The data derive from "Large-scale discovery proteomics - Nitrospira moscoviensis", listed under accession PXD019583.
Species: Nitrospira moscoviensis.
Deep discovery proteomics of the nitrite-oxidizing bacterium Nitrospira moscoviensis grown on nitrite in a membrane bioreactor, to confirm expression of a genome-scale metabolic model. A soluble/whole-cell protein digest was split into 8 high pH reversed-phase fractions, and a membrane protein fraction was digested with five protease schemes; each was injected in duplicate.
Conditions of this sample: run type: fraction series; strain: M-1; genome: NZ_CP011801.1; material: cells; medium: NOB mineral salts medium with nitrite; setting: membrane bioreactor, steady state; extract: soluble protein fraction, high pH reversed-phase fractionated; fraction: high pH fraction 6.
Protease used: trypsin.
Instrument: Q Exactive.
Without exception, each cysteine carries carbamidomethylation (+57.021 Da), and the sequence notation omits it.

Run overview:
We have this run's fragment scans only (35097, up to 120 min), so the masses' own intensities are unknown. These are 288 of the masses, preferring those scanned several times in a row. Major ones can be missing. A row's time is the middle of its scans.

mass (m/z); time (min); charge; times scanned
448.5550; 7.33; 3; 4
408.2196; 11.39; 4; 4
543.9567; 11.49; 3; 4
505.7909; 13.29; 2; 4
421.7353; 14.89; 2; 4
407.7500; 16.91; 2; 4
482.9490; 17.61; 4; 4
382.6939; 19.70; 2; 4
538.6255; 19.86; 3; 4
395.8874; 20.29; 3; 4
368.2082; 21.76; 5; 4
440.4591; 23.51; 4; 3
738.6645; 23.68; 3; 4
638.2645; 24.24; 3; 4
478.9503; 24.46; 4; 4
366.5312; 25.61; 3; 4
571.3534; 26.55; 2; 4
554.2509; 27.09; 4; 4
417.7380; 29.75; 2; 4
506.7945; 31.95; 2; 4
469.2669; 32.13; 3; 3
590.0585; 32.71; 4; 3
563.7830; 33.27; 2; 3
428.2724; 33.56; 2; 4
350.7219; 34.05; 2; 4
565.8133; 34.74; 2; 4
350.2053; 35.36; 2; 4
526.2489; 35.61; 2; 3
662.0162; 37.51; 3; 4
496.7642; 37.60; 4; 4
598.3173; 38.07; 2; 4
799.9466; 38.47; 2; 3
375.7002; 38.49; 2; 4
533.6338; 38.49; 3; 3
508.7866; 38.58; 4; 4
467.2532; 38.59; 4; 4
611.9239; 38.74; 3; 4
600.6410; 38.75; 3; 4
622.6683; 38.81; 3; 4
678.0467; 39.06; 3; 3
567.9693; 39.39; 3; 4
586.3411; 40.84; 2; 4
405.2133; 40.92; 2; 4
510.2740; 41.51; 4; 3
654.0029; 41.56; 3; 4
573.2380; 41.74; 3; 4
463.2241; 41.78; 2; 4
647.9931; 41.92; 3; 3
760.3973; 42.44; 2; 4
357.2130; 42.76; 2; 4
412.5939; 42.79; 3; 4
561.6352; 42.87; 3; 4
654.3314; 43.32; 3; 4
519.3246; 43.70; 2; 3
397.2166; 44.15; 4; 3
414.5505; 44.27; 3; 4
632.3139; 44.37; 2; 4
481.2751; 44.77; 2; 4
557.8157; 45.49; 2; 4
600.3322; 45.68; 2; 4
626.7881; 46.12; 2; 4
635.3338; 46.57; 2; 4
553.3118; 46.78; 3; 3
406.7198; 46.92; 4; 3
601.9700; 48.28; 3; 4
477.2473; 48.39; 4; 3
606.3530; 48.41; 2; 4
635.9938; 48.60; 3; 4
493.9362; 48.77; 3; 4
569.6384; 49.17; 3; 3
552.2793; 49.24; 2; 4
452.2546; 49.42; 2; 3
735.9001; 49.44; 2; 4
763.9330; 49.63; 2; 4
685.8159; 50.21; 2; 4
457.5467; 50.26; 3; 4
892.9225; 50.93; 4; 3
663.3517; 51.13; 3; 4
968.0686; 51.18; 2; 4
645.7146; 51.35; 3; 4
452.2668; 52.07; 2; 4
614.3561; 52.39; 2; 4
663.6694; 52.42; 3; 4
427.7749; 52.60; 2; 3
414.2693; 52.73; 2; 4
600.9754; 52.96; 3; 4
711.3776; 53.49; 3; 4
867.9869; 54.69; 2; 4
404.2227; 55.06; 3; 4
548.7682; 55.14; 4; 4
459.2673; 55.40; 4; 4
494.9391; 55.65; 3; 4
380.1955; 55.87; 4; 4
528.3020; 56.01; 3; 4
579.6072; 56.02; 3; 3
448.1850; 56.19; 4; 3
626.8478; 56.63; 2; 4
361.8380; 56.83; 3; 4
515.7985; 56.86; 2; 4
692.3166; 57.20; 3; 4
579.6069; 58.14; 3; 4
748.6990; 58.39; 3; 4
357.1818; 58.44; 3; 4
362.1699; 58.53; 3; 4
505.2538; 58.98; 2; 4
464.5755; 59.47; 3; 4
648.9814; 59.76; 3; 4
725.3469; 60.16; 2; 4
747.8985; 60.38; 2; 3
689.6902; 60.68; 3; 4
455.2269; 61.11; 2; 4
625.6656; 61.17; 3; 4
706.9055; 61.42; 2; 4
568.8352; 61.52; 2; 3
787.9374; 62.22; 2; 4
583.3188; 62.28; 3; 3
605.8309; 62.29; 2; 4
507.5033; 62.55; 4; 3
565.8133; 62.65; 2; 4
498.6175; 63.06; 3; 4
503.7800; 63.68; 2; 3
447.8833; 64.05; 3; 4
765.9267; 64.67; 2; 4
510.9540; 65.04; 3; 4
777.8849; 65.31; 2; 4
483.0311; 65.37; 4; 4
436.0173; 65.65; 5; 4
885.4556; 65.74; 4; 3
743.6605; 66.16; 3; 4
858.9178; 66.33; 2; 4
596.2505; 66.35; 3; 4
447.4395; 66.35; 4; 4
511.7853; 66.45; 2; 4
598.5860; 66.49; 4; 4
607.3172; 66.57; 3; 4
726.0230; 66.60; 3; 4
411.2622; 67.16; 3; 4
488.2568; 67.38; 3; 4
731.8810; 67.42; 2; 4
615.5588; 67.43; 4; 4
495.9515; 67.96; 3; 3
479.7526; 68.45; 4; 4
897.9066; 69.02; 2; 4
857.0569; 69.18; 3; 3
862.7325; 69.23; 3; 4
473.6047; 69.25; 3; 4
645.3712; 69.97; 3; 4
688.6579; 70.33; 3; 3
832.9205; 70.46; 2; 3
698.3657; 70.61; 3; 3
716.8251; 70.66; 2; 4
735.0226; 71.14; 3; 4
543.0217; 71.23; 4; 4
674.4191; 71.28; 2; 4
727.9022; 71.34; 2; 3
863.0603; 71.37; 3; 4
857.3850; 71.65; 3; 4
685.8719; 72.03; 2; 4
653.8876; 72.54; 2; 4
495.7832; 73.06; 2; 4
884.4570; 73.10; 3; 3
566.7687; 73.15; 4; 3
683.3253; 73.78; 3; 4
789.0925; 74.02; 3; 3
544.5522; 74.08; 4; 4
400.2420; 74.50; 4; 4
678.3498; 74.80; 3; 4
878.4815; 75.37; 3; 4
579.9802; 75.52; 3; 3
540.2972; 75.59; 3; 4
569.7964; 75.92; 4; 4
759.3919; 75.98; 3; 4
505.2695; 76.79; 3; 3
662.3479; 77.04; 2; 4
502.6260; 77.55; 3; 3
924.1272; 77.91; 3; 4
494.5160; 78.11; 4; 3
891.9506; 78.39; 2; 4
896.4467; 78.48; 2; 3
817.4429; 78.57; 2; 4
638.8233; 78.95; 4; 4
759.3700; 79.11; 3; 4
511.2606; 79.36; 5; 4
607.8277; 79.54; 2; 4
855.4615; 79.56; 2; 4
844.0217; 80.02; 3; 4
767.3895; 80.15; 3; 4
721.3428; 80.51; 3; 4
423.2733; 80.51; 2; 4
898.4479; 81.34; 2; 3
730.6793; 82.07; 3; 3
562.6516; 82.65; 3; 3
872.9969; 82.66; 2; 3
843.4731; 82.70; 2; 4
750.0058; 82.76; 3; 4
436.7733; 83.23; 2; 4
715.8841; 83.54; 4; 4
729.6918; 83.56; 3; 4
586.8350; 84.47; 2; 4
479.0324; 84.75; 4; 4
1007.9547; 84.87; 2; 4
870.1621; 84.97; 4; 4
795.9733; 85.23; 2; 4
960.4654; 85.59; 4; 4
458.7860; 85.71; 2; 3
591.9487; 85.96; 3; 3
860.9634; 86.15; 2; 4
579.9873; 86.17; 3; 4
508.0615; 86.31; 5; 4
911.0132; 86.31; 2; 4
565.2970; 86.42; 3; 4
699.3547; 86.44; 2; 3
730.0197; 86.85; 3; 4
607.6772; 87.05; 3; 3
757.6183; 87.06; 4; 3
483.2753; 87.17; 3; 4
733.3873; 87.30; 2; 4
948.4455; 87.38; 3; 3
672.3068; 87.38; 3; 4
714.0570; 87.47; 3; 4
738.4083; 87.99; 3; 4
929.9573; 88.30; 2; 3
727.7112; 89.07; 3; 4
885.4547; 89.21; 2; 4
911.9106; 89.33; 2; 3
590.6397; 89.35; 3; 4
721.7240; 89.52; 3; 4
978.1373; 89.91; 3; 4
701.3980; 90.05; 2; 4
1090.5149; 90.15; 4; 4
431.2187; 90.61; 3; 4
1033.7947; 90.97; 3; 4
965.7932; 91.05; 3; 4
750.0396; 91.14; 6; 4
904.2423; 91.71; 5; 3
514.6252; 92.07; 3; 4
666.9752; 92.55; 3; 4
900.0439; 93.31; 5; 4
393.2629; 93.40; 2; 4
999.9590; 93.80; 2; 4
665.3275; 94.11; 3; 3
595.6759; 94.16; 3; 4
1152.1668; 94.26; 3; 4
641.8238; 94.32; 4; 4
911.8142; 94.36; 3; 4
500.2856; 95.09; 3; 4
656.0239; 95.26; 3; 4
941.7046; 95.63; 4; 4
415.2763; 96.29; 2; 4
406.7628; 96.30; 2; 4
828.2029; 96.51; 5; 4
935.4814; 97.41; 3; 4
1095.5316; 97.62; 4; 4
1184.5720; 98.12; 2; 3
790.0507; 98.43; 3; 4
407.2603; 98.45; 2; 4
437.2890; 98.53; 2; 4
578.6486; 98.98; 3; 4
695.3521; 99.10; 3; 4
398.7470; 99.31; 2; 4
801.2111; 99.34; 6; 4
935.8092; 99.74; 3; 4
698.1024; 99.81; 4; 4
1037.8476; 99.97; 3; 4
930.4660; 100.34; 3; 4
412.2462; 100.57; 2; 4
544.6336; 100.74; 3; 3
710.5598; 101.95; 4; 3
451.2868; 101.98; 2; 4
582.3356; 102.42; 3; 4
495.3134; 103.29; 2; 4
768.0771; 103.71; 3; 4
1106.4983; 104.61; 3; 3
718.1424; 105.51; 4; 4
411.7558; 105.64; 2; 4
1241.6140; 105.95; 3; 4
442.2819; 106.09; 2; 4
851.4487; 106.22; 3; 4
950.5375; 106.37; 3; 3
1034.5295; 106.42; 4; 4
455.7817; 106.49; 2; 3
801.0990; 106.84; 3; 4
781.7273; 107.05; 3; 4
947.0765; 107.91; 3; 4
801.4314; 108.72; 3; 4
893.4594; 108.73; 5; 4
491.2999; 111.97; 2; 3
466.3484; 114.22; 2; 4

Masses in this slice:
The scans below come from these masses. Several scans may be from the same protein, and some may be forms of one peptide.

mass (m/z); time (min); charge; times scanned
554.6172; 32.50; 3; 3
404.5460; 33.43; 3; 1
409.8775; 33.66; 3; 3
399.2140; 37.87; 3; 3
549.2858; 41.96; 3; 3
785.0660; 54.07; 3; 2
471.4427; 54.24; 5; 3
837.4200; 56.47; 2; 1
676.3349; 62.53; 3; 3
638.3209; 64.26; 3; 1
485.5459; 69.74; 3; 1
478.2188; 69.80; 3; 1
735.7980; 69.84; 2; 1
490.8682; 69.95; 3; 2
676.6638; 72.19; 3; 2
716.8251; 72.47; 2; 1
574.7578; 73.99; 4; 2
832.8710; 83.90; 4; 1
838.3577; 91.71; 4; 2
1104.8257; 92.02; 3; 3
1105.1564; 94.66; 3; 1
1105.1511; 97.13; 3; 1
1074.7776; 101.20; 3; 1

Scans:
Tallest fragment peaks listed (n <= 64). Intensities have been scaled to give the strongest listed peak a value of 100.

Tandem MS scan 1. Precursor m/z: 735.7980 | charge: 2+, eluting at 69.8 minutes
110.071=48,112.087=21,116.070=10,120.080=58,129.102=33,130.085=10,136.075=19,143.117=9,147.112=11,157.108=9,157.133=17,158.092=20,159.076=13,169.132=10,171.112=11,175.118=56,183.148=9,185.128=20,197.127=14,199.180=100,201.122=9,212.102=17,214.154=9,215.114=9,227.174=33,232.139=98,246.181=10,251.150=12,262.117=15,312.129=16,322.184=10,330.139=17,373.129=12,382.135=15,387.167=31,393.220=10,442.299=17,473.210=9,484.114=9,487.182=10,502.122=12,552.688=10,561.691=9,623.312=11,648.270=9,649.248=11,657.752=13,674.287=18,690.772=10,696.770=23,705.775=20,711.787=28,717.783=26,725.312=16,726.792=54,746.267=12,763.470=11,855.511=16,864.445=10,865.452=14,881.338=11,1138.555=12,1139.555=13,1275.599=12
Assignment: LAFNFDYASGDGR, carrying a calcium ion in place of two protons (+37.947 Da) at an undetermined site - 30%
From: Alginate export domain-containing protein (NITMOv2_4425, A0A0K2GIM6), if the peptide is right
Identified fragments: 175.118 -> y1; 232.139 -> y2; 725.312 -> y7; 185.128 -> b2; 746.267 -> b6; 157.108 -> y1-H2O; 158.092 -> y1-NH3; 215.114 -> y2-NH3; 330.139 -> y3-NH3; 473.210 -> y5-H2O; 561.691 -> y10-NH3++; 157.133 -> a2; 726.792 -> prec-H2O++; 112.087 -> imm R-NH3; 120.080 -> imm F; 136.075 -> imm Y

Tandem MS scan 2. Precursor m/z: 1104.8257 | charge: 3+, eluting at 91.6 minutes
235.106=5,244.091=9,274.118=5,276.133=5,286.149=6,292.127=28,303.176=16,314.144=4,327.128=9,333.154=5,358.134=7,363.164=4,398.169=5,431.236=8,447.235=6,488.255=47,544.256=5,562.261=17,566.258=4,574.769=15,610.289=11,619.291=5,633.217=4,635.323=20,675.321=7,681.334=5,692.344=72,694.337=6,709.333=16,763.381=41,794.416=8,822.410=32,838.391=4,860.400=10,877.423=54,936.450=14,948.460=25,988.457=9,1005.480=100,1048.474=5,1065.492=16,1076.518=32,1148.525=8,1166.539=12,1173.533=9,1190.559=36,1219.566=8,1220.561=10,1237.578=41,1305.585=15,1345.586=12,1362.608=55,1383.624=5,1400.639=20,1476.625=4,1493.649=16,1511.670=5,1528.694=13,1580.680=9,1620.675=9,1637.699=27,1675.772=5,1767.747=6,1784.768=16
Assignment: KGNFDFINETAYQFGSMGDNAGANAGFGQQR - 99%
From: Alginate export domain-containing protein (NITMOv2_4425, A0A0K2GIM6)
Identified fragments: 303.176 -> y2; 431.236 -> y3; 488.255 -> y4; 635.323 -> y5; 692.344 -> y6; 763.381 -> y7; 877.423 -> y8; 948.460 -> y9; 1005.480 -> y10; 1076.518 -> y11; 1190.559 -> y12; 1305.585 -> y13; 1362.608 -> y14; 1493.649 -> y15; 1580.680 -> y16; 1637.699 -> y17; 1784.768 -> y18; 447.235 -> b4; 562.261 -> b5; 709.333 -> b6; 822.410 -> b7; 936.450 -> b8; 1065.492 -> b9; 1166.539 -> b10; 1237.578 -> b11; 619.291 -> b11++; 1400.639 -> b12; 1528.694 -> b13; 1675.772 -> b14; 838.391 -> b14++; 286.149 -> y2-NH3; 675.321 -> y6-NH3; 860.400 -> y8-NH3; 988.457 -> y10-NH3; 1173.533 -> y12-NH3; 1345.586 -> y14-NH3; 1476.625 -> y15-NH3; 1620.675 -> y17-NH3; 1767.747 -> y18-NH3; 1048.474 -> b9-NH3; 1148.525 -> b10-H2O; 574.769 -> b10-H2O++; 1219.566 -> b11-H2O; 1220.561 -> b11-NH3; 610.289 -> b11-H2O++; 1383.624 -> b12-NH3; 1511.670 -> b13-NH3; 681.334 -> a6; 794.416 -> a7; 235.106 -> internal AY; 244.091 -> internal NE; 276.133 -> internal QF; 292.127 -> internal YQ; 314.144 -> internal GQQ; 333.154 -> internal QFG; 358.134 -> internal GDNA; 363.164 -> internal AYQ

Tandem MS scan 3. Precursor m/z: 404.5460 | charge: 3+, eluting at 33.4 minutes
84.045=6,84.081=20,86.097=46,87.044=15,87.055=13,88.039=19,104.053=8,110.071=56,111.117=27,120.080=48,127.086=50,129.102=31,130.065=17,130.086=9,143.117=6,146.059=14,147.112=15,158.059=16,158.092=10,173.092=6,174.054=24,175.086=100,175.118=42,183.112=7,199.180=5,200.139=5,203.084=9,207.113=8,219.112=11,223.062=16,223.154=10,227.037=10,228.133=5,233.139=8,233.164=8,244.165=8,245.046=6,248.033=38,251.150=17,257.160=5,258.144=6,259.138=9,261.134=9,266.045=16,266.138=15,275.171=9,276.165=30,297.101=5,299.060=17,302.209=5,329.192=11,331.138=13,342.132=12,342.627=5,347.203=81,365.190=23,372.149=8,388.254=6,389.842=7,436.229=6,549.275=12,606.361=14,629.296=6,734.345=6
Assignment: NLHINAW(+15.99)ATR - 90%
From: Alginate export domain-containing protein (NITMOv2_4425, A0A0K2GIM6)
Identified fragments: 175.118 -> y1; 276.165 -> y2; 347.203 -> y3; 549.275 -> y4; 228.133 -> b2; 365.190 -> b3; 158.092 -> y1-NH3; 259.138 -> y2-NH3; 329.192 -> y3-H2O; 266.138 -> y4-H2O++; 87.055 -> a1; 200.139 -> a2; 436.229 -> internal HINA; 86.097 -> imm L/I; 110.071 -> imm H

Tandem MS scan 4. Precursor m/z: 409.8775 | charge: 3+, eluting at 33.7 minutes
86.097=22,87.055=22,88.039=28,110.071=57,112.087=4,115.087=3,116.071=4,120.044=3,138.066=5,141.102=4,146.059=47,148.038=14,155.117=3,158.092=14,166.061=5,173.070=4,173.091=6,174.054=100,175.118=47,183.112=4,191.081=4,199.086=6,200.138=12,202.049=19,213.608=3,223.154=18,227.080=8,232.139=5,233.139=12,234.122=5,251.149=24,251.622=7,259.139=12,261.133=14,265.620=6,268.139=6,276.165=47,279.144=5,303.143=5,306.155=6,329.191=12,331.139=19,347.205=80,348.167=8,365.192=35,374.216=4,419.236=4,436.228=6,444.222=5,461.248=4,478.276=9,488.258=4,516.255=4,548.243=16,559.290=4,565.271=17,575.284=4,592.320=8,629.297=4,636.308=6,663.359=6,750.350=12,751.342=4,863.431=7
Relative to scan 3, the neutral mass is about 15.99 Da heavier. Recurring here: scan 3's b3, y1, y2 and y3. Shifted by that mass: scan 3's y4 to 565.271.
Assignment: NLHINAW(+31.99)ATR - 90%
From: Alginate export domain-containing protein (NITMOv2_4425, A0A0K2GIM6)
Identified fragments: 175.118 -> y1; 276.165 -> y2; 347.205 -> y3; 565.271 -> y4; 636.308 -> y5; 750.350 -> y6; 863.431 -> y7; 365.192 -> b3; 478.276 -> b4; 592.320 -> b5; 663.359 -> b6; 158.092 -> y1-NH3; 259.139 -> y2-NH3; 329.191 -> y3-H2O; 548.243 -> y4-NH3; 348.167 -> b3-NH3; 461.248 -> b4-NH3; 87.055 -> a1; 200.138 -> a2; 173.091 -> internal AT; 223.154 -> internal LH-CO; 251.149 -> internal LH; 436.228 -> internal HINA; 86.097 -> imm L/I; 110.071 -> imm H; 112.087 -> imm R-NH3

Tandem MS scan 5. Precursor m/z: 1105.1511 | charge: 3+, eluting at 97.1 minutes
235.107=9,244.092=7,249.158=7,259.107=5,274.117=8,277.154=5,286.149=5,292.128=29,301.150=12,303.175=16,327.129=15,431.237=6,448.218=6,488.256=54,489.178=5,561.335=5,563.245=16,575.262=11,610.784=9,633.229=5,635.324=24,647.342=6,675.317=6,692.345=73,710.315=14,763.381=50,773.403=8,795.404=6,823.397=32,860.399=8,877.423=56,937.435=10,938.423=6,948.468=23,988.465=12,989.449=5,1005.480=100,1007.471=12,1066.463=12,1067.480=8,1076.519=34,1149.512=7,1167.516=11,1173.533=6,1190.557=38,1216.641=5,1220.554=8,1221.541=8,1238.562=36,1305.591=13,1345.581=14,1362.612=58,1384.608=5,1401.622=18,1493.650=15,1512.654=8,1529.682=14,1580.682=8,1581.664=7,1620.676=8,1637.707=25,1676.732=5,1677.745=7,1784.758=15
Relative to scan 2, this peptide measures about 0.98 Da heavier. Recurring here: that scan's y11, y12, y13, y14, y15, y16, y17 and y18. Moved by the same mass: that scan's b4 to 448.218, b5 to 563.245, b6 to 710.315, b7 to 823.397, b8 to 937.435.
Assignment: KGN(+0.98)FDFINETAYQFGSMGDNAGANAGFGQQR - 98%
From: Alginate export domain-containing protein (NITMOv2_4425, A0A0K2GIM6)
Identified fragments: 303.175 -> y2; 431.237 -> y3; 488.256 -> y4; 635.324 -> y5; 692.345 -> y6; 763.381 -> y7; 877.423 -> y8; 948.468 -> y9; 1005.480 -> y10; 1076.519 -> y11; 1190.557 -> y12; 1305.591 -> y13; 1362.612 -> y14; 1493.650 -> y15; 1580.682 -> y16; 1637.707 -> y17; 1784.758 -> y18; 301.150 -> b3; 448.218 -> b4; 563.245 -> b5; 710.315 -> b6; 823.397 -> b7; 937.435 -> b8; 1167.516 -> b10; 1238.562 -> b11; 1401.622 -> b12; 1529.682 -> b13; 1676.732 -> b14; 286.149 -> y2-NH3; 675.317 -> y6-NH3; 860.399 -> y8-NH3; 988.465 -> y10-NH3; 1173.533 -> y12-NH3; 1345.581 -> y14-NH3; 1620.676 -> y17-NH3; 1149.512 -> b10-H2O; 575.262 -> b10-H2O++; 1220.554 -> b11-H2O; 1221.541 -> b11-NH3; 610.784 -> b11-H2O++; 1384.608 -> b12-NH3; 1512.654 -> b13-NH3; 795.404 -> a7; 235.107 -> internal AY; 244.092 -> internal NE; 292.128 -> internal YQ; 1677.745 -> b14 isotope

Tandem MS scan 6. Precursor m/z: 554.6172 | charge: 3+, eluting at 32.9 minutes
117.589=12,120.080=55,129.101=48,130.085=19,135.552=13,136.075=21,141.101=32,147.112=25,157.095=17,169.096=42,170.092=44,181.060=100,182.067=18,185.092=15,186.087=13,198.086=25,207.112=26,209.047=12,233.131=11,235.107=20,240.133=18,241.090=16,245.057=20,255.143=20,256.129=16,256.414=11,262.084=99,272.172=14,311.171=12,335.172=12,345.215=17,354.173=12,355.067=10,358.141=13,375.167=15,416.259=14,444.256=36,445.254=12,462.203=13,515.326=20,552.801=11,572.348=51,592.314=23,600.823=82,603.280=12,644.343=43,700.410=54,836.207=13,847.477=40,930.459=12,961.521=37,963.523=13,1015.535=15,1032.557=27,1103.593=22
Assignment: NM(+15.99)LSPAANFQARPTK - 99%
From: Alginate export domain-containing protein (NITMOv2_4425, A0A0K2GIM6)
Identified fragments: 147.112 -> y1; 345.215 -> y3; 572.348 -> y5; 700.410 -> y6; 847.477 -> y7; 961.521 -> y8; 1032.557 -> y9; 1103.593 -> y10; 600.823 -> y11++; 644.343 -> y12++; 262.084 -> b2; 375.167 -> b3; 462.203 -> b4; 129.101 -> y1-H2O; 130.085 -> y1-NH3; 1015.535 -> y9-NH3; 592.314 -> y11-NH3++; 198.086 -> b2-CH4SO; 245.057 -> b2-NH3; 311.171 -> b3-CH4SO; 358.141 -> b3-NH3; 141.101 -> internal PA-CO; 157.095 -> internal SP-CO; 169.096 -> internal PA; 185.092 -> internal SP; 186.087 -> internal AN; 240.133 -> internal PAA; 256.129 -> internal SPA; 120.080 -> imm F

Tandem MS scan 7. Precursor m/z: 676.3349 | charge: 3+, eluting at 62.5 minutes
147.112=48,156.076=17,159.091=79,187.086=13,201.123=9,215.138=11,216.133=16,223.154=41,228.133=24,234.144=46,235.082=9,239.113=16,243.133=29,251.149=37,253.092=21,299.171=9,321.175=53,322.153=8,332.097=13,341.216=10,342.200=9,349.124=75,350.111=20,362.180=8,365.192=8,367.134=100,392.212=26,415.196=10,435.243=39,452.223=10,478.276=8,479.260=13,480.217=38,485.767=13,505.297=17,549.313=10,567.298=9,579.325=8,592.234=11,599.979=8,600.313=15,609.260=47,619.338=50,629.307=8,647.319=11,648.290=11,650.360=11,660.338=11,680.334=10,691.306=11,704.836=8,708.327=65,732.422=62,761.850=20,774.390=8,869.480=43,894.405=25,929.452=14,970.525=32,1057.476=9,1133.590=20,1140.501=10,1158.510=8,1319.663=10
Assignment: NDHIEVWYTHLNLASSK - 99%
From: Alginate export domain-containing protein (NITMOv2_4425, A0A0K2GIM6)
Identified fragments: 147.112 -> y1; 234.144 -> y2; 321.175 -> y3; 392.212 -> y4; 505.297 -> y5; 619.338 -> y6; 732.422 -> y7; 869.480 -> y8; 435.243 -> y8++; 970.525 -> y9; 485.767 -> y9++; 1133.590 -> y10; 567.298 -> y10++; 1319.663 -> y11; 660.338 -> y11++; 774.390 -> y13++; 599.979 -> y15+++; 367.134 -> b3; 480.217 -> b4; 609.260 -> b5; 708.327 -> b6; 894.405 -> b7; 1057.476 -> b8; 1158.510 -> b9; 648.290 -> b10++; 704.836 -> b11++; 761.850 -> b12++; 216.133 -> y2-H2O; 349.124 -> b3-H2O; 350.111 -> b3-NH3; 592.234 -> b5-NH3; 691.306 -> b6-NH3; 1140.501 -> b9-H2O; 452.223 -> a4; 680.334 -> a6; 215.138 -> internal IE-CO; 223.154 -> internal HI-CO; 228.133 -> internal LN; 239.113 -> internal TH; 243.133 -> internal IE; 251.149 -> internal HI; 253.092 -> internal DH; 299.171 -> internal NLA; 341.216 -> internal LNL; 342.200 -> internal IEV; 365.192 -> internal HLN; 415.196 -> internal EVW; 478.276 -> internal HLNL; 479.260 -> internal HIEV; 159.091 -> imm W; 600.313 -> y15+++ isotope

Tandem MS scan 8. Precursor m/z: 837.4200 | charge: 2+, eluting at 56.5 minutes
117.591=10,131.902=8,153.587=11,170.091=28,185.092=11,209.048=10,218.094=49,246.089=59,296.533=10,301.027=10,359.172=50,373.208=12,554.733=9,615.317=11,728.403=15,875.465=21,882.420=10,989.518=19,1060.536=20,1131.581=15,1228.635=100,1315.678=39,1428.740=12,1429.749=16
Assignment: NMLSPAANFQARPTK(+27.99) - 50%; alternatively NMLSPAANFQARPT(+27.99)K - 40%
Localization is not certain.
From: Alginate export domain-containing protein (NITMOv2_4425, A0A0K2GIM6)
Identified fragments for the first candidate: 373.208 -> y3; 728.403 -> y6; 875.465 -> y7; 989.518 -> y8; 1060.536 -> y9; 1131.581 -> y10; 1228.635 -> y11; 1315.678 -> y12; 1428.740 -> y13; 246.089 -> b2; 359.172 -> b3; 218.094 -> a2; 185.092 -> internal SP; 1429.749 -> y13 isotope

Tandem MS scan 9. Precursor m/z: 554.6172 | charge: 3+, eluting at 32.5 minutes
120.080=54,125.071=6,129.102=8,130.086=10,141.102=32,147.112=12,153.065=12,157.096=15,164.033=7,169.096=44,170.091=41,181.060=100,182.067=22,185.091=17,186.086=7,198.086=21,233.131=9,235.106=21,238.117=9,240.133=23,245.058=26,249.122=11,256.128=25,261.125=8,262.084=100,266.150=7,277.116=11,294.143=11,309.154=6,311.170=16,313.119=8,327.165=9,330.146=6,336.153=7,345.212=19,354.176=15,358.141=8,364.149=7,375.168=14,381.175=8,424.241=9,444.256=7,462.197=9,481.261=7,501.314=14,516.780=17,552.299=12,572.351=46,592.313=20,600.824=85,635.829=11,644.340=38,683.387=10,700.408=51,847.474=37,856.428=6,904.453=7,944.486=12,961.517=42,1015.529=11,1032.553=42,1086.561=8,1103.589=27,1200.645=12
The same precursor as scan 6 and at about the same time. Shared peaks include scan 6's y5, y6, y7, y8, y9, y10, y11++ and y12++.
Assignment: NM(+15.99)LSPAANFQARPTK - 99%
From: Alginate export domain-containing protein (NITMOv2_4425, A0A0K2GIM6)
Identified fragments: 147.112 -> y1; 345.212 -> y3; 501.314 -> y4; 572.351 -> y5; 700.408 -> y6; 847.474 -> y7; 424.241 -> y7++; 961.517 -> y8; 481.261 -> y8++; 1032.553 -> y9; 516.780 -> y9++; 1103.589 -> y10; 552.299 -> y10++; 1200.645 -> y11; 600.824 -> y11++; 644.340 -> y12++; 262.084 -> b2; 375.168 -> b3; 462.197 -> b4; 129.102 -> y1-H2O; 130.086 -> y1-NH3; 944.486 -> y8-NH3; 1015.529 -> y9-NH3; 1086.561 -> y10-NH3; 592.313 -> y11-NH3++; 635.829 -> y12-NH3++; 198.086 -> b2-CH4SO; 245.058 -> b2-NH3; 311.170 -> b3-CH4SO; 358.141 -> b3-NH3; 141.102 -> internal PA-CO; 157.096 -> internal SP-CO; 169.096 -> internal PA; 185.091 -> internal SP; 186.086 -> internal AN; 233.131 -> internal M(+15.99)L-CO; 238.117 -> internal SPA-H2O; 240.133 -> internal PAA; 256.128 -> internal SPA; 261.125 -> internal M(+15.99)L; 327.165 -> internal SPAA; 354.176 -> internal PAAN; 120.080 -> imm F

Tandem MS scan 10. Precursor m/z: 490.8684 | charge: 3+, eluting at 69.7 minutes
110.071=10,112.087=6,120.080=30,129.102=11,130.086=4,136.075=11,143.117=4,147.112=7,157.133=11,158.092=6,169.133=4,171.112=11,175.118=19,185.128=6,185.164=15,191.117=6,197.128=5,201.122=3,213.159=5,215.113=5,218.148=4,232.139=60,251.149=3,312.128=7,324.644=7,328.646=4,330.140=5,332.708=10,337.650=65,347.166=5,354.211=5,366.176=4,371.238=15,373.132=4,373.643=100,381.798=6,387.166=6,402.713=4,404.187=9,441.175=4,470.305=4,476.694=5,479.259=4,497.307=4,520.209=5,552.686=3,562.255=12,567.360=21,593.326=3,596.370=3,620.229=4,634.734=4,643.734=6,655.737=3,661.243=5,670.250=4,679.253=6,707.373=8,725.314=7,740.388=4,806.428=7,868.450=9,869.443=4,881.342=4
Assignment: LAFNFDYASGDGR and a calcium ion in place of two protons (+37.947 Da), position not fixed by the fragments - 90%
From: Alginate export domain-containing protein (NITMOv2_4425, A0A0K2GIM6)
Identified fragments: 175.118 -> y1; 232.139 -> y2; 347.166 -> y3; 404.187 -> y4; 562.255 -> y6; 725.314 -> y7; 643.734 -> y11++; 679.253 -> y12++; 185.128 -> b2; 158.092 -> y1-NH3; 215.113 -> y2-NH3; 330.140 -> y3-NH3; 634.734 -> y11-H2O++; 670.250 -> y12-H2O++; 157.133 -> a2; 112.087 -> imm R-NH3; 120.080 -> imm F; 136.075 -> imm Y

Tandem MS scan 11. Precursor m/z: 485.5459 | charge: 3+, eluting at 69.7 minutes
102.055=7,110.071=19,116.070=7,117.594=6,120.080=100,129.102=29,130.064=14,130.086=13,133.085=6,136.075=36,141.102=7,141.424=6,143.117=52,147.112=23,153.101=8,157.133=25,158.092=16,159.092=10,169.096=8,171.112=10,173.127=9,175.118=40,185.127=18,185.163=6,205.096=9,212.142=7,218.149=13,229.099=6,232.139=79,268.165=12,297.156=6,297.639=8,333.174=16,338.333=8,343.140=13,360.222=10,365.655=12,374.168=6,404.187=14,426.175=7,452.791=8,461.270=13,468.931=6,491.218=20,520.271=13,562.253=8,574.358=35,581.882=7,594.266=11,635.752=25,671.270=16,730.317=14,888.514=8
Compared with scan 10, the neutral mass is about 15.97 Da lighter. Shared peaks include scan 10's b2, y1, y2, y4 and y6. Shifted by that mass, divided by the ion's charge: scan 10's y11++ to 635.752, y12++ to 671.270.
Assignment: LAFNFDYASGDGR with a sodium ion in place of a proton (+21.982 Da) (unlocalised) - 90%
From: Alginate export domain-containing protein (NITMOv2_4425, A0A0K2GIM6)
Identified fragments: 175.118 -> y1; 232.139 -> y2; 404.187 -> y4; 491.218 -> y5; 562.253 -> y6; 635.752 -> y11++; 671.270 -> y12++; 185.127 -> b2; 730.317 -> b6; 158.092 -> y1-NH3; 157.133 -> a2; 120.080 -> imm F; 136.075 -> imm Y

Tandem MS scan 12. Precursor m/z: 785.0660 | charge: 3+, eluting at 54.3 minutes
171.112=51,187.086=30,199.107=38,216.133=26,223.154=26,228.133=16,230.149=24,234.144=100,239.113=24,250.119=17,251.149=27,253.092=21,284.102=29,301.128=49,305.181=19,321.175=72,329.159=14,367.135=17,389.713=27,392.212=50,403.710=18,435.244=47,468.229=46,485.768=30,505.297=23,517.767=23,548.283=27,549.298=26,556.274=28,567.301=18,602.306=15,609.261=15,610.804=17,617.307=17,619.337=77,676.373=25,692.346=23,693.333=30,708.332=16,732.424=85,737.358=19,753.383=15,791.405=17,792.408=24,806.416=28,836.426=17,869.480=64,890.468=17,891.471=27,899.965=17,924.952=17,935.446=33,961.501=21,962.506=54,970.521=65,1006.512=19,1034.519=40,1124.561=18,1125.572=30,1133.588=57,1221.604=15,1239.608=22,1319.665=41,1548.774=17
Compared with scan 7, the neutral mass is about 326.19 Da heavier. Shared peaks include scan 7's y7, y8, y8++, y9, y9++, y10, y10++ and y11. Shifted by that mass, divided by the ion's charge: that scan's b3 to 693.333 (b6 here), b4 to 806.416 (b7 here), b5 to 935.446 (b8 here), b6 to 1034.519 (b9 here), b12++ to 924.952 (b15++ here).
Assignment: PTKNDHIEVWYTHLNLASSK - 99%
From: Alginate export domain-containing protein (NITMOv2_4425, A0A0K2GIM6)
Identified fragments: 234.144 -> y2; 321.175 -> y3; 392.212 -> y4; 505.297 -> y5; 619.337 -> y6; 732.424 -> y7; 869.480 -> y8; 435.244 -> y8++; 970.521 -> y9; 485.768 -> y9++; 1133.588 -> y10; 567.301 -> y10++; 1319.665 -> y11; 199.107 -> b2; 556.274 -> b5; 693.333 -> b6; 806.416 -> b7; 403.710 -> b7++; 935.446 -> b8; 468.229 -> b8++; 1034.519 -> b9; 517.767 -> b9++; 610.804 -> b10++; 692.346 -> b11++; 924.952 -> b15++; 216.133 -> y2-H2O; 602.306 -> y6-NH3; 890.468 -> y15-H2O++; 171.112 -> a2; 223.154 -> internal HI-CO; 228.133 -> internal LN; 230.149 -> internal TK; 239.113 -> internal TH; 251.149 -> internal HI; 253.092 -> internal DH; 367.135 -> internal NDH

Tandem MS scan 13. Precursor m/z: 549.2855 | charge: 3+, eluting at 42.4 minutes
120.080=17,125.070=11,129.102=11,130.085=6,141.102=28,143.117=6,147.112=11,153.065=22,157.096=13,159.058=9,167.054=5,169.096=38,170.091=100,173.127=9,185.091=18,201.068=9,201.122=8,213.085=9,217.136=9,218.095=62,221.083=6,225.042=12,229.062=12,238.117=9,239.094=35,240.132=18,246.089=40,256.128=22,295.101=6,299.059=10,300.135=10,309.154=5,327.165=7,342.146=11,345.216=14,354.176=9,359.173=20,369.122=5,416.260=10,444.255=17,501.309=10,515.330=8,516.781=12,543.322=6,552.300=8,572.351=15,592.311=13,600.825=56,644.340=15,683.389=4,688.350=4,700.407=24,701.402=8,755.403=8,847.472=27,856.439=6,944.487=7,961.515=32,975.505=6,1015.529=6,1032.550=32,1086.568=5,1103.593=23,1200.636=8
Against scan 6, the neutral mass is about 16.00 Da lighter. Recurring here: that scan's y5, y6, y7, y8, y9, y10, y11++ and y12++. Shifted by that mass: scan 6's b2 to 246.089, b3 to 359.173.
Assignment: NMLSPAANFQARPTK - 99%
From: Alginate export domain-containing protein (NITMOv2_4425, A0A0K2GIM6)
Identified fragments: 147.112 -> y1; 345.216 -> y3; 501.309 -> y4; 572.351 -> y5; 700.407 -> y6; 847.472 -> y7; 961.515 -> y8; 1032.550 -> y9; 516.781 -> y9++; 1103.593 -> y10; 552.300 -> y10++; 1200.636 -> y11; 600.825 -> y11++; 644.340 -> y12++; 246.089 -> b2; 359.173 -> b3; 129.102 -> y1-H2O; 130.085 -> y1-NH3; 683.389 -> y6-NH3; 944.487 -> y8-NH3; 1015.529 -> y9-NH3; 1086.568 -> y10-NH3; 592.311 -> y11-NH3++; 229.062 -> b2-NH3; 342.146 -> b3-NH3; 218.095 -> a2; 141.102 -> internal PA-CO; 157.096 -> internal SP-CO; 169.096 -> internal PA; 173.127 -> internal LS-CO; 185.091 -> internal SP; 201.122 -> internal LS; 238.117 -> internal SPA-H2O; 240.132 -> internal PAA; 256.128 -> internal SPA; 327.165 -> internal SPAA; 354.176 -> internal PAAN; 120.080 -> imm F

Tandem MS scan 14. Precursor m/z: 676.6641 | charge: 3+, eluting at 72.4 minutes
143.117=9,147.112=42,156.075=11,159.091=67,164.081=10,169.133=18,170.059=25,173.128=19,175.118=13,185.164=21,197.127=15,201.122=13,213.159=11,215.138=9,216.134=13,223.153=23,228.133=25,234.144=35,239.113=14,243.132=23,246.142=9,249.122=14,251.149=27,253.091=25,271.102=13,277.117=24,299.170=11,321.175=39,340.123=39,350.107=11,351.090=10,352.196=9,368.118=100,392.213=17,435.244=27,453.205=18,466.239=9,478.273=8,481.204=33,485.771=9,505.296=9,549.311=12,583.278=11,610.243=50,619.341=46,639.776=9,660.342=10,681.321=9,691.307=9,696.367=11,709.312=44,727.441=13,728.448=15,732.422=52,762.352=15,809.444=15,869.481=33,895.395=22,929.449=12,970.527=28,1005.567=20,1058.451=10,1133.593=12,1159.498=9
Relative to scan 7, this peptide measures about 0.99 Da heavier. The peaks in common include that scan's y6, y7, y8, y8++, y9, y9++, y10 and y11++. Moved by the same mass: that scan's b3 to 368.118, b4 to 481.204, b5 to 610.243, b6 to 709.312, b7 to 895.395.
Assignment: N(+0.98)DHIEVWYTHLNLASSK - 95%
From: Alginate export domain-containing protein (NITMOv2_4425, A0A0K2GIM6)
Identified fragments: 147.112 -> y1; 234.144 -> y2; 321.175 -> y3; 392.213 -> y4; 505.296 -> y5; 619.341 -> y6; 732.422 -> y7; 869.481 -> y8; 435.244 -> y8++; 970.527 -> y9; 485.771 -> y9++; 1133.593 -> y10; 660.342 -> y11++; 368.118 -> b3; 481.204 -> b4; 610.243 -> b5; 709.312 -> b6; 895.395 -> b7; 1058.451 -> b8; 1159.498 -> b9; 762.352 -> b12++; 216.134 -> y2-H2O; 350.107 -> b3-H2O; 351.090 -> b3-NH3; 691.307 -> b6-H2O; 639.776 -> b10-H2O++; 340.123 -> a3; 453.205 -> a4; 681.321 -> a6; 215.138 -> internal IE-CO; 223.153 -> internal HI-CO; 228.133 -> internal LN; 239.113 -> internal TH; 243.132 -> internal IE; 251.149 -> internal HI; 253.091 -> internal DH; 299.170 -> internal NLA; 352.196 -> internal THL; 466.239 -> internal THLN; 478.273 -> internal HLNL; 159.091 -> imm W

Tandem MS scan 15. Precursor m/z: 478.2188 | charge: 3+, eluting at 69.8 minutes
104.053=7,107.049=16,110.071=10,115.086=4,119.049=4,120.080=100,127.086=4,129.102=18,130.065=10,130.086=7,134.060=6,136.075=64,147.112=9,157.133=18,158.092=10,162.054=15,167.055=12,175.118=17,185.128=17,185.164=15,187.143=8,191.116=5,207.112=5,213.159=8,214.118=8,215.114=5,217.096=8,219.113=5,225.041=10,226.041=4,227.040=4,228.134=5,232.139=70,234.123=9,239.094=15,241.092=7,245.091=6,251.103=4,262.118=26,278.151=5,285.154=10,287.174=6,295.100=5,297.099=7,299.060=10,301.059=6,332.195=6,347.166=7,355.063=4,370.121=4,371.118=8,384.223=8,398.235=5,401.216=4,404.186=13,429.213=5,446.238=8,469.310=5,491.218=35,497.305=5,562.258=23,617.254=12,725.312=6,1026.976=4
Relative to scan 11, this peptide measures about 21.98 Da lighter. Shared peaks include scan 11's b2, y1, y2, y4, y5 and y6.
Assignment: LAFNFDYASGDGR - 99%
From: Alginate export domain-containing protein (NITMOv2_4425, A0A0K2GIM6)
Identified fragments: 175.118 -> y1; 232.139 -> y2; 347.166 -> y3; 404.186 -> y4; 491.218 -> y5; 562.258 -> y6; 725.312 -> y7; 185.128 -> b2; 332.195 -> b3; 446.238 -> b4; 158.092 -> y1-NH3; 215.114 -> y2-NH3; 429.213 -> b4-NH3; 157.133 -> a2; 191.116 -> internal AF-CO; 219.113 -> internal AF; 234.123 -> internal FN-CO; 262.118 -> internal FN; 120.080 -> imm F; 136.075 -> imm Y

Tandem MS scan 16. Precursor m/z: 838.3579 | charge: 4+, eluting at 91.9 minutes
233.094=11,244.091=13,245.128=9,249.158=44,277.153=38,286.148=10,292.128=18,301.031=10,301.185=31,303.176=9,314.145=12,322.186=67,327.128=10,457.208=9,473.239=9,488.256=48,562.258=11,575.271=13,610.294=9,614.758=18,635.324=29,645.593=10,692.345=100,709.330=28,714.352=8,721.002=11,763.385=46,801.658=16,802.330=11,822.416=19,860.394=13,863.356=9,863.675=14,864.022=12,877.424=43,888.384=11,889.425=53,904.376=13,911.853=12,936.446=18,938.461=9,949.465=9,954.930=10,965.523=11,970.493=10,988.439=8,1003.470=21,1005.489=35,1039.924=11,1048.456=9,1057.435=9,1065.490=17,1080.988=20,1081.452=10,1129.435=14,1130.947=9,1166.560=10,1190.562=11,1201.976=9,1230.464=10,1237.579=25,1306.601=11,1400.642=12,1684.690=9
Compared with scan 2, this peptide measures about 37.95 Da heavier. Recurring here: scan 2's y2, y4, y5, y6, y7, y8, y10 and y12.
Assignment: KGNFDFINETAYQFGSMGDNAGANAGFGQQR + a calcium ion in place of two protons (+37.947 Da) (site open) - 90%
From: Alginate export domain-containing protein (NITMOv2_4425, A0A0K2GIM6)
Identified fragments: 303.176 -> y2; 488.256 -> y4; 635.324 -> y5; 692.345 -> y6; 763.385 -> y7; 877.424 -> y8; 1005.489 -> y10; 1190.562 -> y12; 911.853 -> y18++; 1057.435 -> y20++; 562.258 -> b5; 709.330 -> b6; 822.416 -> b7; 936.446 -> b8; 1065.490 -> b9; 1166.560 -> b10; 1237.579 -> b11; 1400.642 -> b12; 1201.976 -> b22++; 286.148 -> y2-NH3; 860.394 -> y8-NH3; 1048.456 -> b9-NH3; 575.271 -> b10-NH3++; 610.294 -> b11-H2O++; 1129.435 -> b20-NH3++; 244.091 -> internal NE; 292.128 -> internal YQ; 314.145 -> internal GQQ

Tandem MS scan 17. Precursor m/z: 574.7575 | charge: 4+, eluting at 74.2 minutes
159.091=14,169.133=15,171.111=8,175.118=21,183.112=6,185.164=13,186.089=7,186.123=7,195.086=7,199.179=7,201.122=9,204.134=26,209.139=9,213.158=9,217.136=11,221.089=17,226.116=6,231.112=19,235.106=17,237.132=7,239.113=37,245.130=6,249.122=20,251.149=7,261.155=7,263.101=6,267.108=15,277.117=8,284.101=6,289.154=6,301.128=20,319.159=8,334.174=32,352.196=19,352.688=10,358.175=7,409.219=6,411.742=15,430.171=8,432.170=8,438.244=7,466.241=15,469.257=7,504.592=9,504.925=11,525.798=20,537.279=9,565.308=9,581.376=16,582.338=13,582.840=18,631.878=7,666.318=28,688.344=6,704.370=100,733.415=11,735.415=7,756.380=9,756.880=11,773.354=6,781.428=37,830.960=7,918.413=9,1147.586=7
Assignment: THIGQEVDFTWTHM(+15.99)FMDGK - 60%; alternatively THIGQEVDFTWTHMFM(+15.99)DGK - 30%
Localization is not certain.
From: Alginate export domain-containing protein (NITMOv2_4425, A0A0K2GIM6)
Identified fragments for the first candidate: 204.134 -> y2; 319.159 -> y3; 239.113 -> b2; 352.196 -> b3; 409.219 -> b4; 537.279 -> b5; 666.318 -> b6; 186.123 -> y2-H2O; 918.413 -> y8-CH4SO; 159.091 -> imm W

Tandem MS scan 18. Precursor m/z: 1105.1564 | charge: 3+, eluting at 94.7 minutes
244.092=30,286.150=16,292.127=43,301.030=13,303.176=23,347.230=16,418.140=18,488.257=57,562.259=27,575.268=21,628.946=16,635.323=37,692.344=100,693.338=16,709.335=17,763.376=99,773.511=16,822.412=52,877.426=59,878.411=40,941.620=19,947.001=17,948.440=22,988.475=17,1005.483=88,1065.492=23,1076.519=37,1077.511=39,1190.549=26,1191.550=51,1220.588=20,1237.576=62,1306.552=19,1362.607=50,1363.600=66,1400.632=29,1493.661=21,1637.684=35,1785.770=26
Assignment: KGNFDFINETAYQFGSMGDNAGANAGFGQQR via the M+1 peak - 45%; alternatively KGNFDFINETAYQFGSMGDN(+0.98)AGANAGFGQQR - 35%
The 1 Da shift has two readings: isotope or deamidation.
From: Alginate export domain-containing protein (NITMOv2_4425, A0A0K2GIM6)
Identified fragments for the first candidate: 303.176 -> y2; 488.257 -> y4; 635.323 -> y5; 692.344 -> y6; 763.376 -> y7; 877.426 -> y8; 1005.483 -> y10; 1076.519 -> y11; 1190.549 -> y12; 1362.607 -> y14; 1493.661 -> y15; 1637.684 -> y17; 562.259 -> b5; 709.335 -> b6; 822.412 -> b7; 1065.492 -> b9; 1237.576 -> b11; 1400.632 -> b12; 286.150 -> y2-NH3; 575.268 -> b10-NH3++; 244.092 -> internal NE; 292.127 -> internal YQ; 418.140 -> internal MGDN; 1191.550 -> y12 isotope; 1363.600 -> y14 isotope

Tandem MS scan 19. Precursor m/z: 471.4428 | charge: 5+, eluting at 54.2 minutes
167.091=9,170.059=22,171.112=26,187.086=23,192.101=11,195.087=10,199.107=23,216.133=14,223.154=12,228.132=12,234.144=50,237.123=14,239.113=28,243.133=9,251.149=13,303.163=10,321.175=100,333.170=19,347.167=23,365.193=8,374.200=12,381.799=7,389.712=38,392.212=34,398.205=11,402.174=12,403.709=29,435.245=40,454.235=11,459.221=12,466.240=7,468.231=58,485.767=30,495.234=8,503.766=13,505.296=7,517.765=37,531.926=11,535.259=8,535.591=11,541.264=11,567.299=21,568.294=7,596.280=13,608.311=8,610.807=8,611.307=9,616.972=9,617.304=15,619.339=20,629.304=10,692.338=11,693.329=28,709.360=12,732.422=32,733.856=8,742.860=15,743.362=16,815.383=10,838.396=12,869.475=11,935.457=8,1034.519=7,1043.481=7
The same neutral mass as scan 12, in a different charge state and at about the same time. Shared peaks include scan 12's y4, y5, y6, y7, y8, y8++, y9++ and y10++.
Assignment: PTKNDHIEVWYTHLNLASSK - 99%
From: Alginate export domain-containing protein (NITMOv2_4425, A0A0K2GIM6)
Identified fragments: 234.144 -> y2; 321.175 -> y3; 392.212 -> y4; 505.296 -> y5; 619.339 -> y6; 732.422 -> y7; 869.475 -> y8; 435.245 -> y8++; 485.767 -> y9++; 567.299 -> y10++; 199.107 -> b2; 693.329 -> b6; 347.167 -> b6++; 403.709 -> b7++; 935.457 -> b8; 468.231 -> b8++; 1034.519 -> b9; 517.765 -> b9++; 610.807 -> b10++; 692.338 -> b11++; 742.860 -> b12++; 541.264 -> b13+++; 616.972 -> b15+++; 216.133 -> y2-H2O; 303.163 -> y3-H2O; 374.200 -> y4-H2O; 459.221 -> b8-H2O++; 733.856 -> b12-H2O++; 171.112 -> a2; 223.154 -> internal HI-CO; 228.132 -> internal LN; 239.113 -> internal TH; 243.133 -> internal IE; 251.149 -> internal HI; 365.193 -> internal HLN; 402.174 -> internal YTH; 466.240 -> internal THLN; 611.307 -> b10++ isotope; 617.304 -> b15+++ isotope; 743.362 -> b12++ isotope

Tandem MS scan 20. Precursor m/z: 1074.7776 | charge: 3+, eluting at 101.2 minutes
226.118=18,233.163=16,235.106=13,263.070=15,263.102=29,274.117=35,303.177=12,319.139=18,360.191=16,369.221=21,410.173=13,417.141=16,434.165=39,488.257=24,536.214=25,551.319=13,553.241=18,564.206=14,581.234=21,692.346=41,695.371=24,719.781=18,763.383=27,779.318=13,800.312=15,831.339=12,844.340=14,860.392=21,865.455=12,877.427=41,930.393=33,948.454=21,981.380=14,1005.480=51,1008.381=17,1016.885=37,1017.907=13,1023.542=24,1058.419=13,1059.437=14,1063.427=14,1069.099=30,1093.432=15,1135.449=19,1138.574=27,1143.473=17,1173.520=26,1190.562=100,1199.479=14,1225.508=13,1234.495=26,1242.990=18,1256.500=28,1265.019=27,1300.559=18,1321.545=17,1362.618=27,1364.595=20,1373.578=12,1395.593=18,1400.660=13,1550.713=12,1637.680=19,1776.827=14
Assignment: none found

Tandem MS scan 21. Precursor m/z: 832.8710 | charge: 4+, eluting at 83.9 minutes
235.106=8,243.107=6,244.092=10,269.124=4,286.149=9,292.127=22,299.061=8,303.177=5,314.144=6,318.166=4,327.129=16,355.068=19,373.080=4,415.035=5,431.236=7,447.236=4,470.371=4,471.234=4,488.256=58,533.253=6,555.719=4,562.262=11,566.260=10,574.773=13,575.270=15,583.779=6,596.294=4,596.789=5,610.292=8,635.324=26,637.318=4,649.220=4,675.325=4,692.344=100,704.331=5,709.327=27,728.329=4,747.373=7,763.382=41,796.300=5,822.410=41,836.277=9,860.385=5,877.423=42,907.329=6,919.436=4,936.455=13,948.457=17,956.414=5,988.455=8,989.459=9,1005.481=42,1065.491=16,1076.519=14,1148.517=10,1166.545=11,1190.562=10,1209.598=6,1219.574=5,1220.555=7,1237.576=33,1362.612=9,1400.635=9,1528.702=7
Compared with scan 2, the neutral mass is about 16.00 Da heavier. Shared peaks include that scan's y6, y7, y8, y9, y10, y11, y12 and y14.
Assignment: KGNFDFINETAYQFGSM(+15.99)GDNAGANAGFGQQR - 99%
From: Alginate export domain-containing protein (NITMOv2_4425, A0A0K2GIM6)
Identified fragments: 303.177 -> y2; 431.236 -> y3; 488.256 -> y4; 635.324 -> y5; 318.166 -> y5++; 692.344 -> y6; 763.382 -> y7; 877.423 -> y8; 948.457 -> y9; 1005.481 -> y10; 1076.519 -> y11; 1190.562 -> y12; 1362.612 -> y14; 447.236 -> b4; 562.262 -> b5; 709.327 -> b6; 822.410 -> b7; 936.455 -> b8; 1065.491 -> b9; 533.253 -> b9++; 1166.545 -> b10; 583.779 -> b10++; 1237.576 -> b11; 1400.635 -> b12; 1528.702 -> b13; 286.149 -> y2-NH3; 471.234 -> y4-NH3; 675.325 -> y6-NH3; 988.455 -> y10-NH3; 956.414 -> y19-NH3++; 919.436 -> b8-NH3; 574.773 -> b10-H2O++; 575.270 -> b10-NH3++; 1219.574 -> b11-H2O; 1220.555 -> b11-NH3; 610.292 -> b11-H2O++; 235.106 -> internal AY; 243.107 -> internal NAG; 244.092 -> internal NE; 292.127 -> internal YQ; 314.144 -> internal GQQ; 989.459 -> y10-NH3 isotope

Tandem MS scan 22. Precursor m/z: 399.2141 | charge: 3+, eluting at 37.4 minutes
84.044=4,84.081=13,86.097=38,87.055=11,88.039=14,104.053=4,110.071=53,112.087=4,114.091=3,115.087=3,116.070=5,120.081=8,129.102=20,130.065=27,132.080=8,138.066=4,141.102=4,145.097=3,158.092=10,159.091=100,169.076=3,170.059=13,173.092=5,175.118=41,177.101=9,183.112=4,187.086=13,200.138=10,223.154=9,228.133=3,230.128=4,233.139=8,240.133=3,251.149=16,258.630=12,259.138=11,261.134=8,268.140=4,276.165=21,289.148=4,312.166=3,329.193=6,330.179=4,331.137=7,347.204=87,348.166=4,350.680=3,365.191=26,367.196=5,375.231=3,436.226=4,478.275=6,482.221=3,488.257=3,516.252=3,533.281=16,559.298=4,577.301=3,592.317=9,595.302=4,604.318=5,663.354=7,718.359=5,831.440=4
Relative to scan 3, this peptide measures about 16.00 Da lighter. Recurring here: that scan's b2, b3, y1, y2 and y3. Moved by the same mass: that scan's y4 to 533.281.
Assignment: NLHINAWATR - 99%
From: Alginate export domain-containing protein (NITMOv2_4425, A0A0K2GIM6)
Identified fragments: 175.118 -> y1; 276.165 -> y2; 347.204 -> y3; 533.281 -> y4; 604.318 -> y5; 718.359 -> y6; 831.440 -> y7; 228.133 -> b2; 365.191 -> b3; 478.275 -> b4; 592.317 -> b5; 663.354 -> b6; 158.092 -> y1-NH3; 259.138 -> y2-NH3; 329.193 -> y3-H2O; 330.179 -> y3-NH3; 516.252 -> y4-NH3; 258.630 -> y4-NH3++; 350.680 -> y6-H2O++; 348.166 -> b3-NH3; 87.055 -> a1; 200.138 -> a2; 145.097 -> internal AT-CO; 173.092 -> internal AT; 223.154 -> internal LH-CO; 251.149 -> internal LH; 436.226 -> internal HINA; 86.097 -> imm L/I; 110.071 -> imm H; 112.087 -> imm R-NH3; 159.091 -> imm W

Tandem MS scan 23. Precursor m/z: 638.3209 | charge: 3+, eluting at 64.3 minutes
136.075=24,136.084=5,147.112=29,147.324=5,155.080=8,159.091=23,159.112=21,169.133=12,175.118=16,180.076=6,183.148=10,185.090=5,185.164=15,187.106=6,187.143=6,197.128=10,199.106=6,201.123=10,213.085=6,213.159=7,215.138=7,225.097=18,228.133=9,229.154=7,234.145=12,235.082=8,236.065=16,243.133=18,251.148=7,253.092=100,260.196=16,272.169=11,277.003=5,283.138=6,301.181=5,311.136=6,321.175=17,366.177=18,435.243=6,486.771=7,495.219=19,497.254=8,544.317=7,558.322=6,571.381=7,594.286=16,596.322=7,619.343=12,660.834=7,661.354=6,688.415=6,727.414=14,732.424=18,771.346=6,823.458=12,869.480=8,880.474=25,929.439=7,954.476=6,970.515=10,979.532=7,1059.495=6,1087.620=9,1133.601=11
Compared with scan 7, this peptide measures about 114.04 Da lighter. Shared peaks include scan 7's y1, y2, y3, y6, y7, y8, y8++ and y10. Moved by the same mass: that scan's b3 to 253.092 (b2 here), b4 to 366.177 (b3 here), b5 to 495.219 (b4 here), b6 to 594.286 (b5 here).
Assignment: DHIEVWYTHLNLASSK - 99%
From: Alginate export domain-containing protein (NITMOv2_4425, A0A0K2GIM6)
Identified fragments: 147.112 -> y1; 234.145 -> y2; 321.175 -> y3; 619.343 -> y6; 732.424 -> y7; 869.480 -> y8; 435.243 -> y8++; 1133.601 -> y10; 253.092 -> b2; 366.177 -> b3; 495.219 -> b4; 594.286 -> b5; 235.082 -> b2-H2O; 225.097 -> a2; 215.138 -> internal IE-CO; 228.133 -> internal LN; 243.133 -> internal IE; 251.148 -> internal HI; 136.075 -> imm Y; 159.091 -> imm W

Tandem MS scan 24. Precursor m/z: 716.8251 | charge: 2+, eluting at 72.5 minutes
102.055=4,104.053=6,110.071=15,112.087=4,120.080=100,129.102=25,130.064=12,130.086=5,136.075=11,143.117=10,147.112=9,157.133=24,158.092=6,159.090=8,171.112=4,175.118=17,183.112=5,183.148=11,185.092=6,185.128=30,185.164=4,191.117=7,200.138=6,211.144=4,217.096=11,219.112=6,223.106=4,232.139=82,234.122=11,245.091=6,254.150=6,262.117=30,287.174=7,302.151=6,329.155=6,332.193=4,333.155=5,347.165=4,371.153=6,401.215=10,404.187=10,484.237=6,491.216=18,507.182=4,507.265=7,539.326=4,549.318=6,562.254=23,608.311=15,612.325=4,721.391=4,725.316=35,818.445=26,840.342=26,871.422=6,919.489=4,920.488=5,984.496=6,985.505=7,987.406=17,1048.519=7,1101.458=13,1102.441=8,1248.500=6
The same neutral mass as scan 15, at another charge, but 3 min later. Recurring here: that scan's b3, y1, y2, y3, y4, y5, y6 and y7.
Assignment: LAFNFDYASGDGR - 99%
From: Alginate export domain-containing protein (NITMOv2_4425, A0A0K2GIM6)
Identified fragments: 175.118 -> y1; 232.139 -> y2; 347.165 -> y3; 404.187 -> y4; 491.216 -> y5; 562.254 -> y6; 725.316 -> y7; 840.342 -> y8; 987.406 -> y9; 1101.458 -> y10; 185.128 -> b2; 332.193 -> b3; 158.092 -> y1-NH3; 329.155 -> y3-H2O; 157.133 -> a2; 191.117 -> internal AF-CO; 219.112 -> internal AF; 234.122 -> internal FN-CO; 262.117 -> internal FN; 333.155 -> internal AFN; 112.087 -> imm R-NH3; 120.080 -> imm F; 136.075 -> imm Y
Probable second peptide in the scan: GLMAKPSGEIIETPITANFR, charge 3, m/z 715.71; its peaks: 171.112 -> b2; 302.151 -> b3; 507.265 -> y4; 608.311 -> y5; 721.391 -> y6; 818.445 -> y7; 871.422 -> b9; 919.489 -> y8

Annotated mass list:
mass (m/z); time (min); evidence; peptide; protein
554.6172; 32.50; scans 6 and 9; NM(+15.99)LSPAANFQARPTK; Alginate export domain-containing protein (A0A0K2GIM6)
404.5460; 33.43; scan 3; NLHINAW(+15.99)ATR; Alginate export domain-containing protein (A0A0K2GIM6)
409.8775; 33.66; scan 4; NLHINAW(+31.99)ATR; Alginate export domain-containing protein (A0A0K2GIM6)
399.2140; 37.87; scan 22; NLHINAWATR; Alginate export domain-containing protein (A0A0K2GIM6)
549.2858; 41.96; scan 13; NMLSPAANFQARPTK; Alginate export domain-containing protein (A0A0K2GIM6)
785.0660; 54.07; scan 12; PTKNDHIEVWYTHLNLASSK; Alginate export domain-containing protein (A0A0K2GIM6)
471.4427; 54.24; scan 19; PTKNDHIEVWYTHLNLASSK; Alginate export domain-containing protein (A0A0K2GIM6)
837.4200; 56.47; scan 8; NMLSPAANFQARPTK(+27.99) (site uncertain); Alginate export domain-containing protein (A0A0K2GIM6)
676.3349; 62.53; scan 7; NDHIEVWYTHLNLASSK; Alginate export domain-containing protein (A0A0K2GIM6)
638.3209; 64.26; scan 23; DHIEVWYTHLNLASSK; Alginate export domain-containing protein (A0A0K2GIM6)
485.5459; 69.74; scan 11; LAFNFDYASGDGR + a sodium ion in place of a proton (+21.982 Da) (site open); Alginate export domain-containing protein (A0A0K2GIM6)
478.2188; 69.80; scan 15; LAFNFDYASGDGR; Alginate export domain-containing protein (A0A0K2GIM6)
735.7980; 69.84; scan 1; LAFNFDYASGDGR with a calcium ion in place of two protons (+37.947 Da) (unlocalised) (only a guess); Alginate export domain-containing protein (A0A0K2GIM6), if the peptide is right
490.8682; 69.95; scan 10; LAFNFDYASGDGR with a calcium ion in place of two protons (+37.947 Da); the site is not settled; Alginate export domain-containing protein (A0A0K2GIM6)
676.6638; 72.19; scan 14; N(+0.98)DHIEVWYTHLNLASSK; Alginate export domain-containing protein (A0A0K2GIM6)
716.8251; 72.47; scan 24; LAFNFDYASGDGR; Alginate export domain-containing protein (A0A0K2GIM6)
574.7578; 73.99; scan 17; THIGQEVDFTWTHM(+15.99)FMDGK (site uncertain); Alginate export domain-containing protein (A0A0K2GIM6)
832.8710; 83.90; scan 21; KGNFDFINETAYQFGSM(+15.99)GDNAGANAGFGQQR; Alginate export domain-containing protein (A0A0K2GIM6)
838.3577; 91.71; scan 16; KGNFDFINETAYQFGSMGDNAGANAGFGQQR, carrying a calcium ion in place of two protons (+37.947 Da) at an undetermined site; Alginate export domain-containing protein (A0A0K2GIM6)
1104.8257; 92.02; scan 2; KGNFDFINETAYQFGSMGDNAGANAGFGQQR; Alginate export domain-containing protein (A0A0K2GIM6)
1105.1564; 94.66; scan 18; KGNFDFINETAYQFGSMGDNAGANAGFGQQR via the M+1 peak (uncertain); Alginate export domain-containing protein (A0A0K2GIM6)
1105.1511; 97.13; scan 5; KGN(+0.98)FDFINETAYQFGSMGDNAGANAGFGQQR; Alginate export domain-containing protein (A0A0K2GIM6)
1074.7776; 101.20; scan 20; not assigned; -

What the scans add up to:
- Scans 2, 3, 4, 5, 6, 7, 8, 9, 10, 11, 12, 13, 14, 15, 16, 17, 18, 19, 21, 22, 23 and 24: 8 peptides of Alginate export domain-containing protein (NITMOv2_4425, A0A0K2GIM6). These scans cover residues 354-394, 410-422, 461-492 and 513-531 of its 568 residues. Scan 1 may belong here too.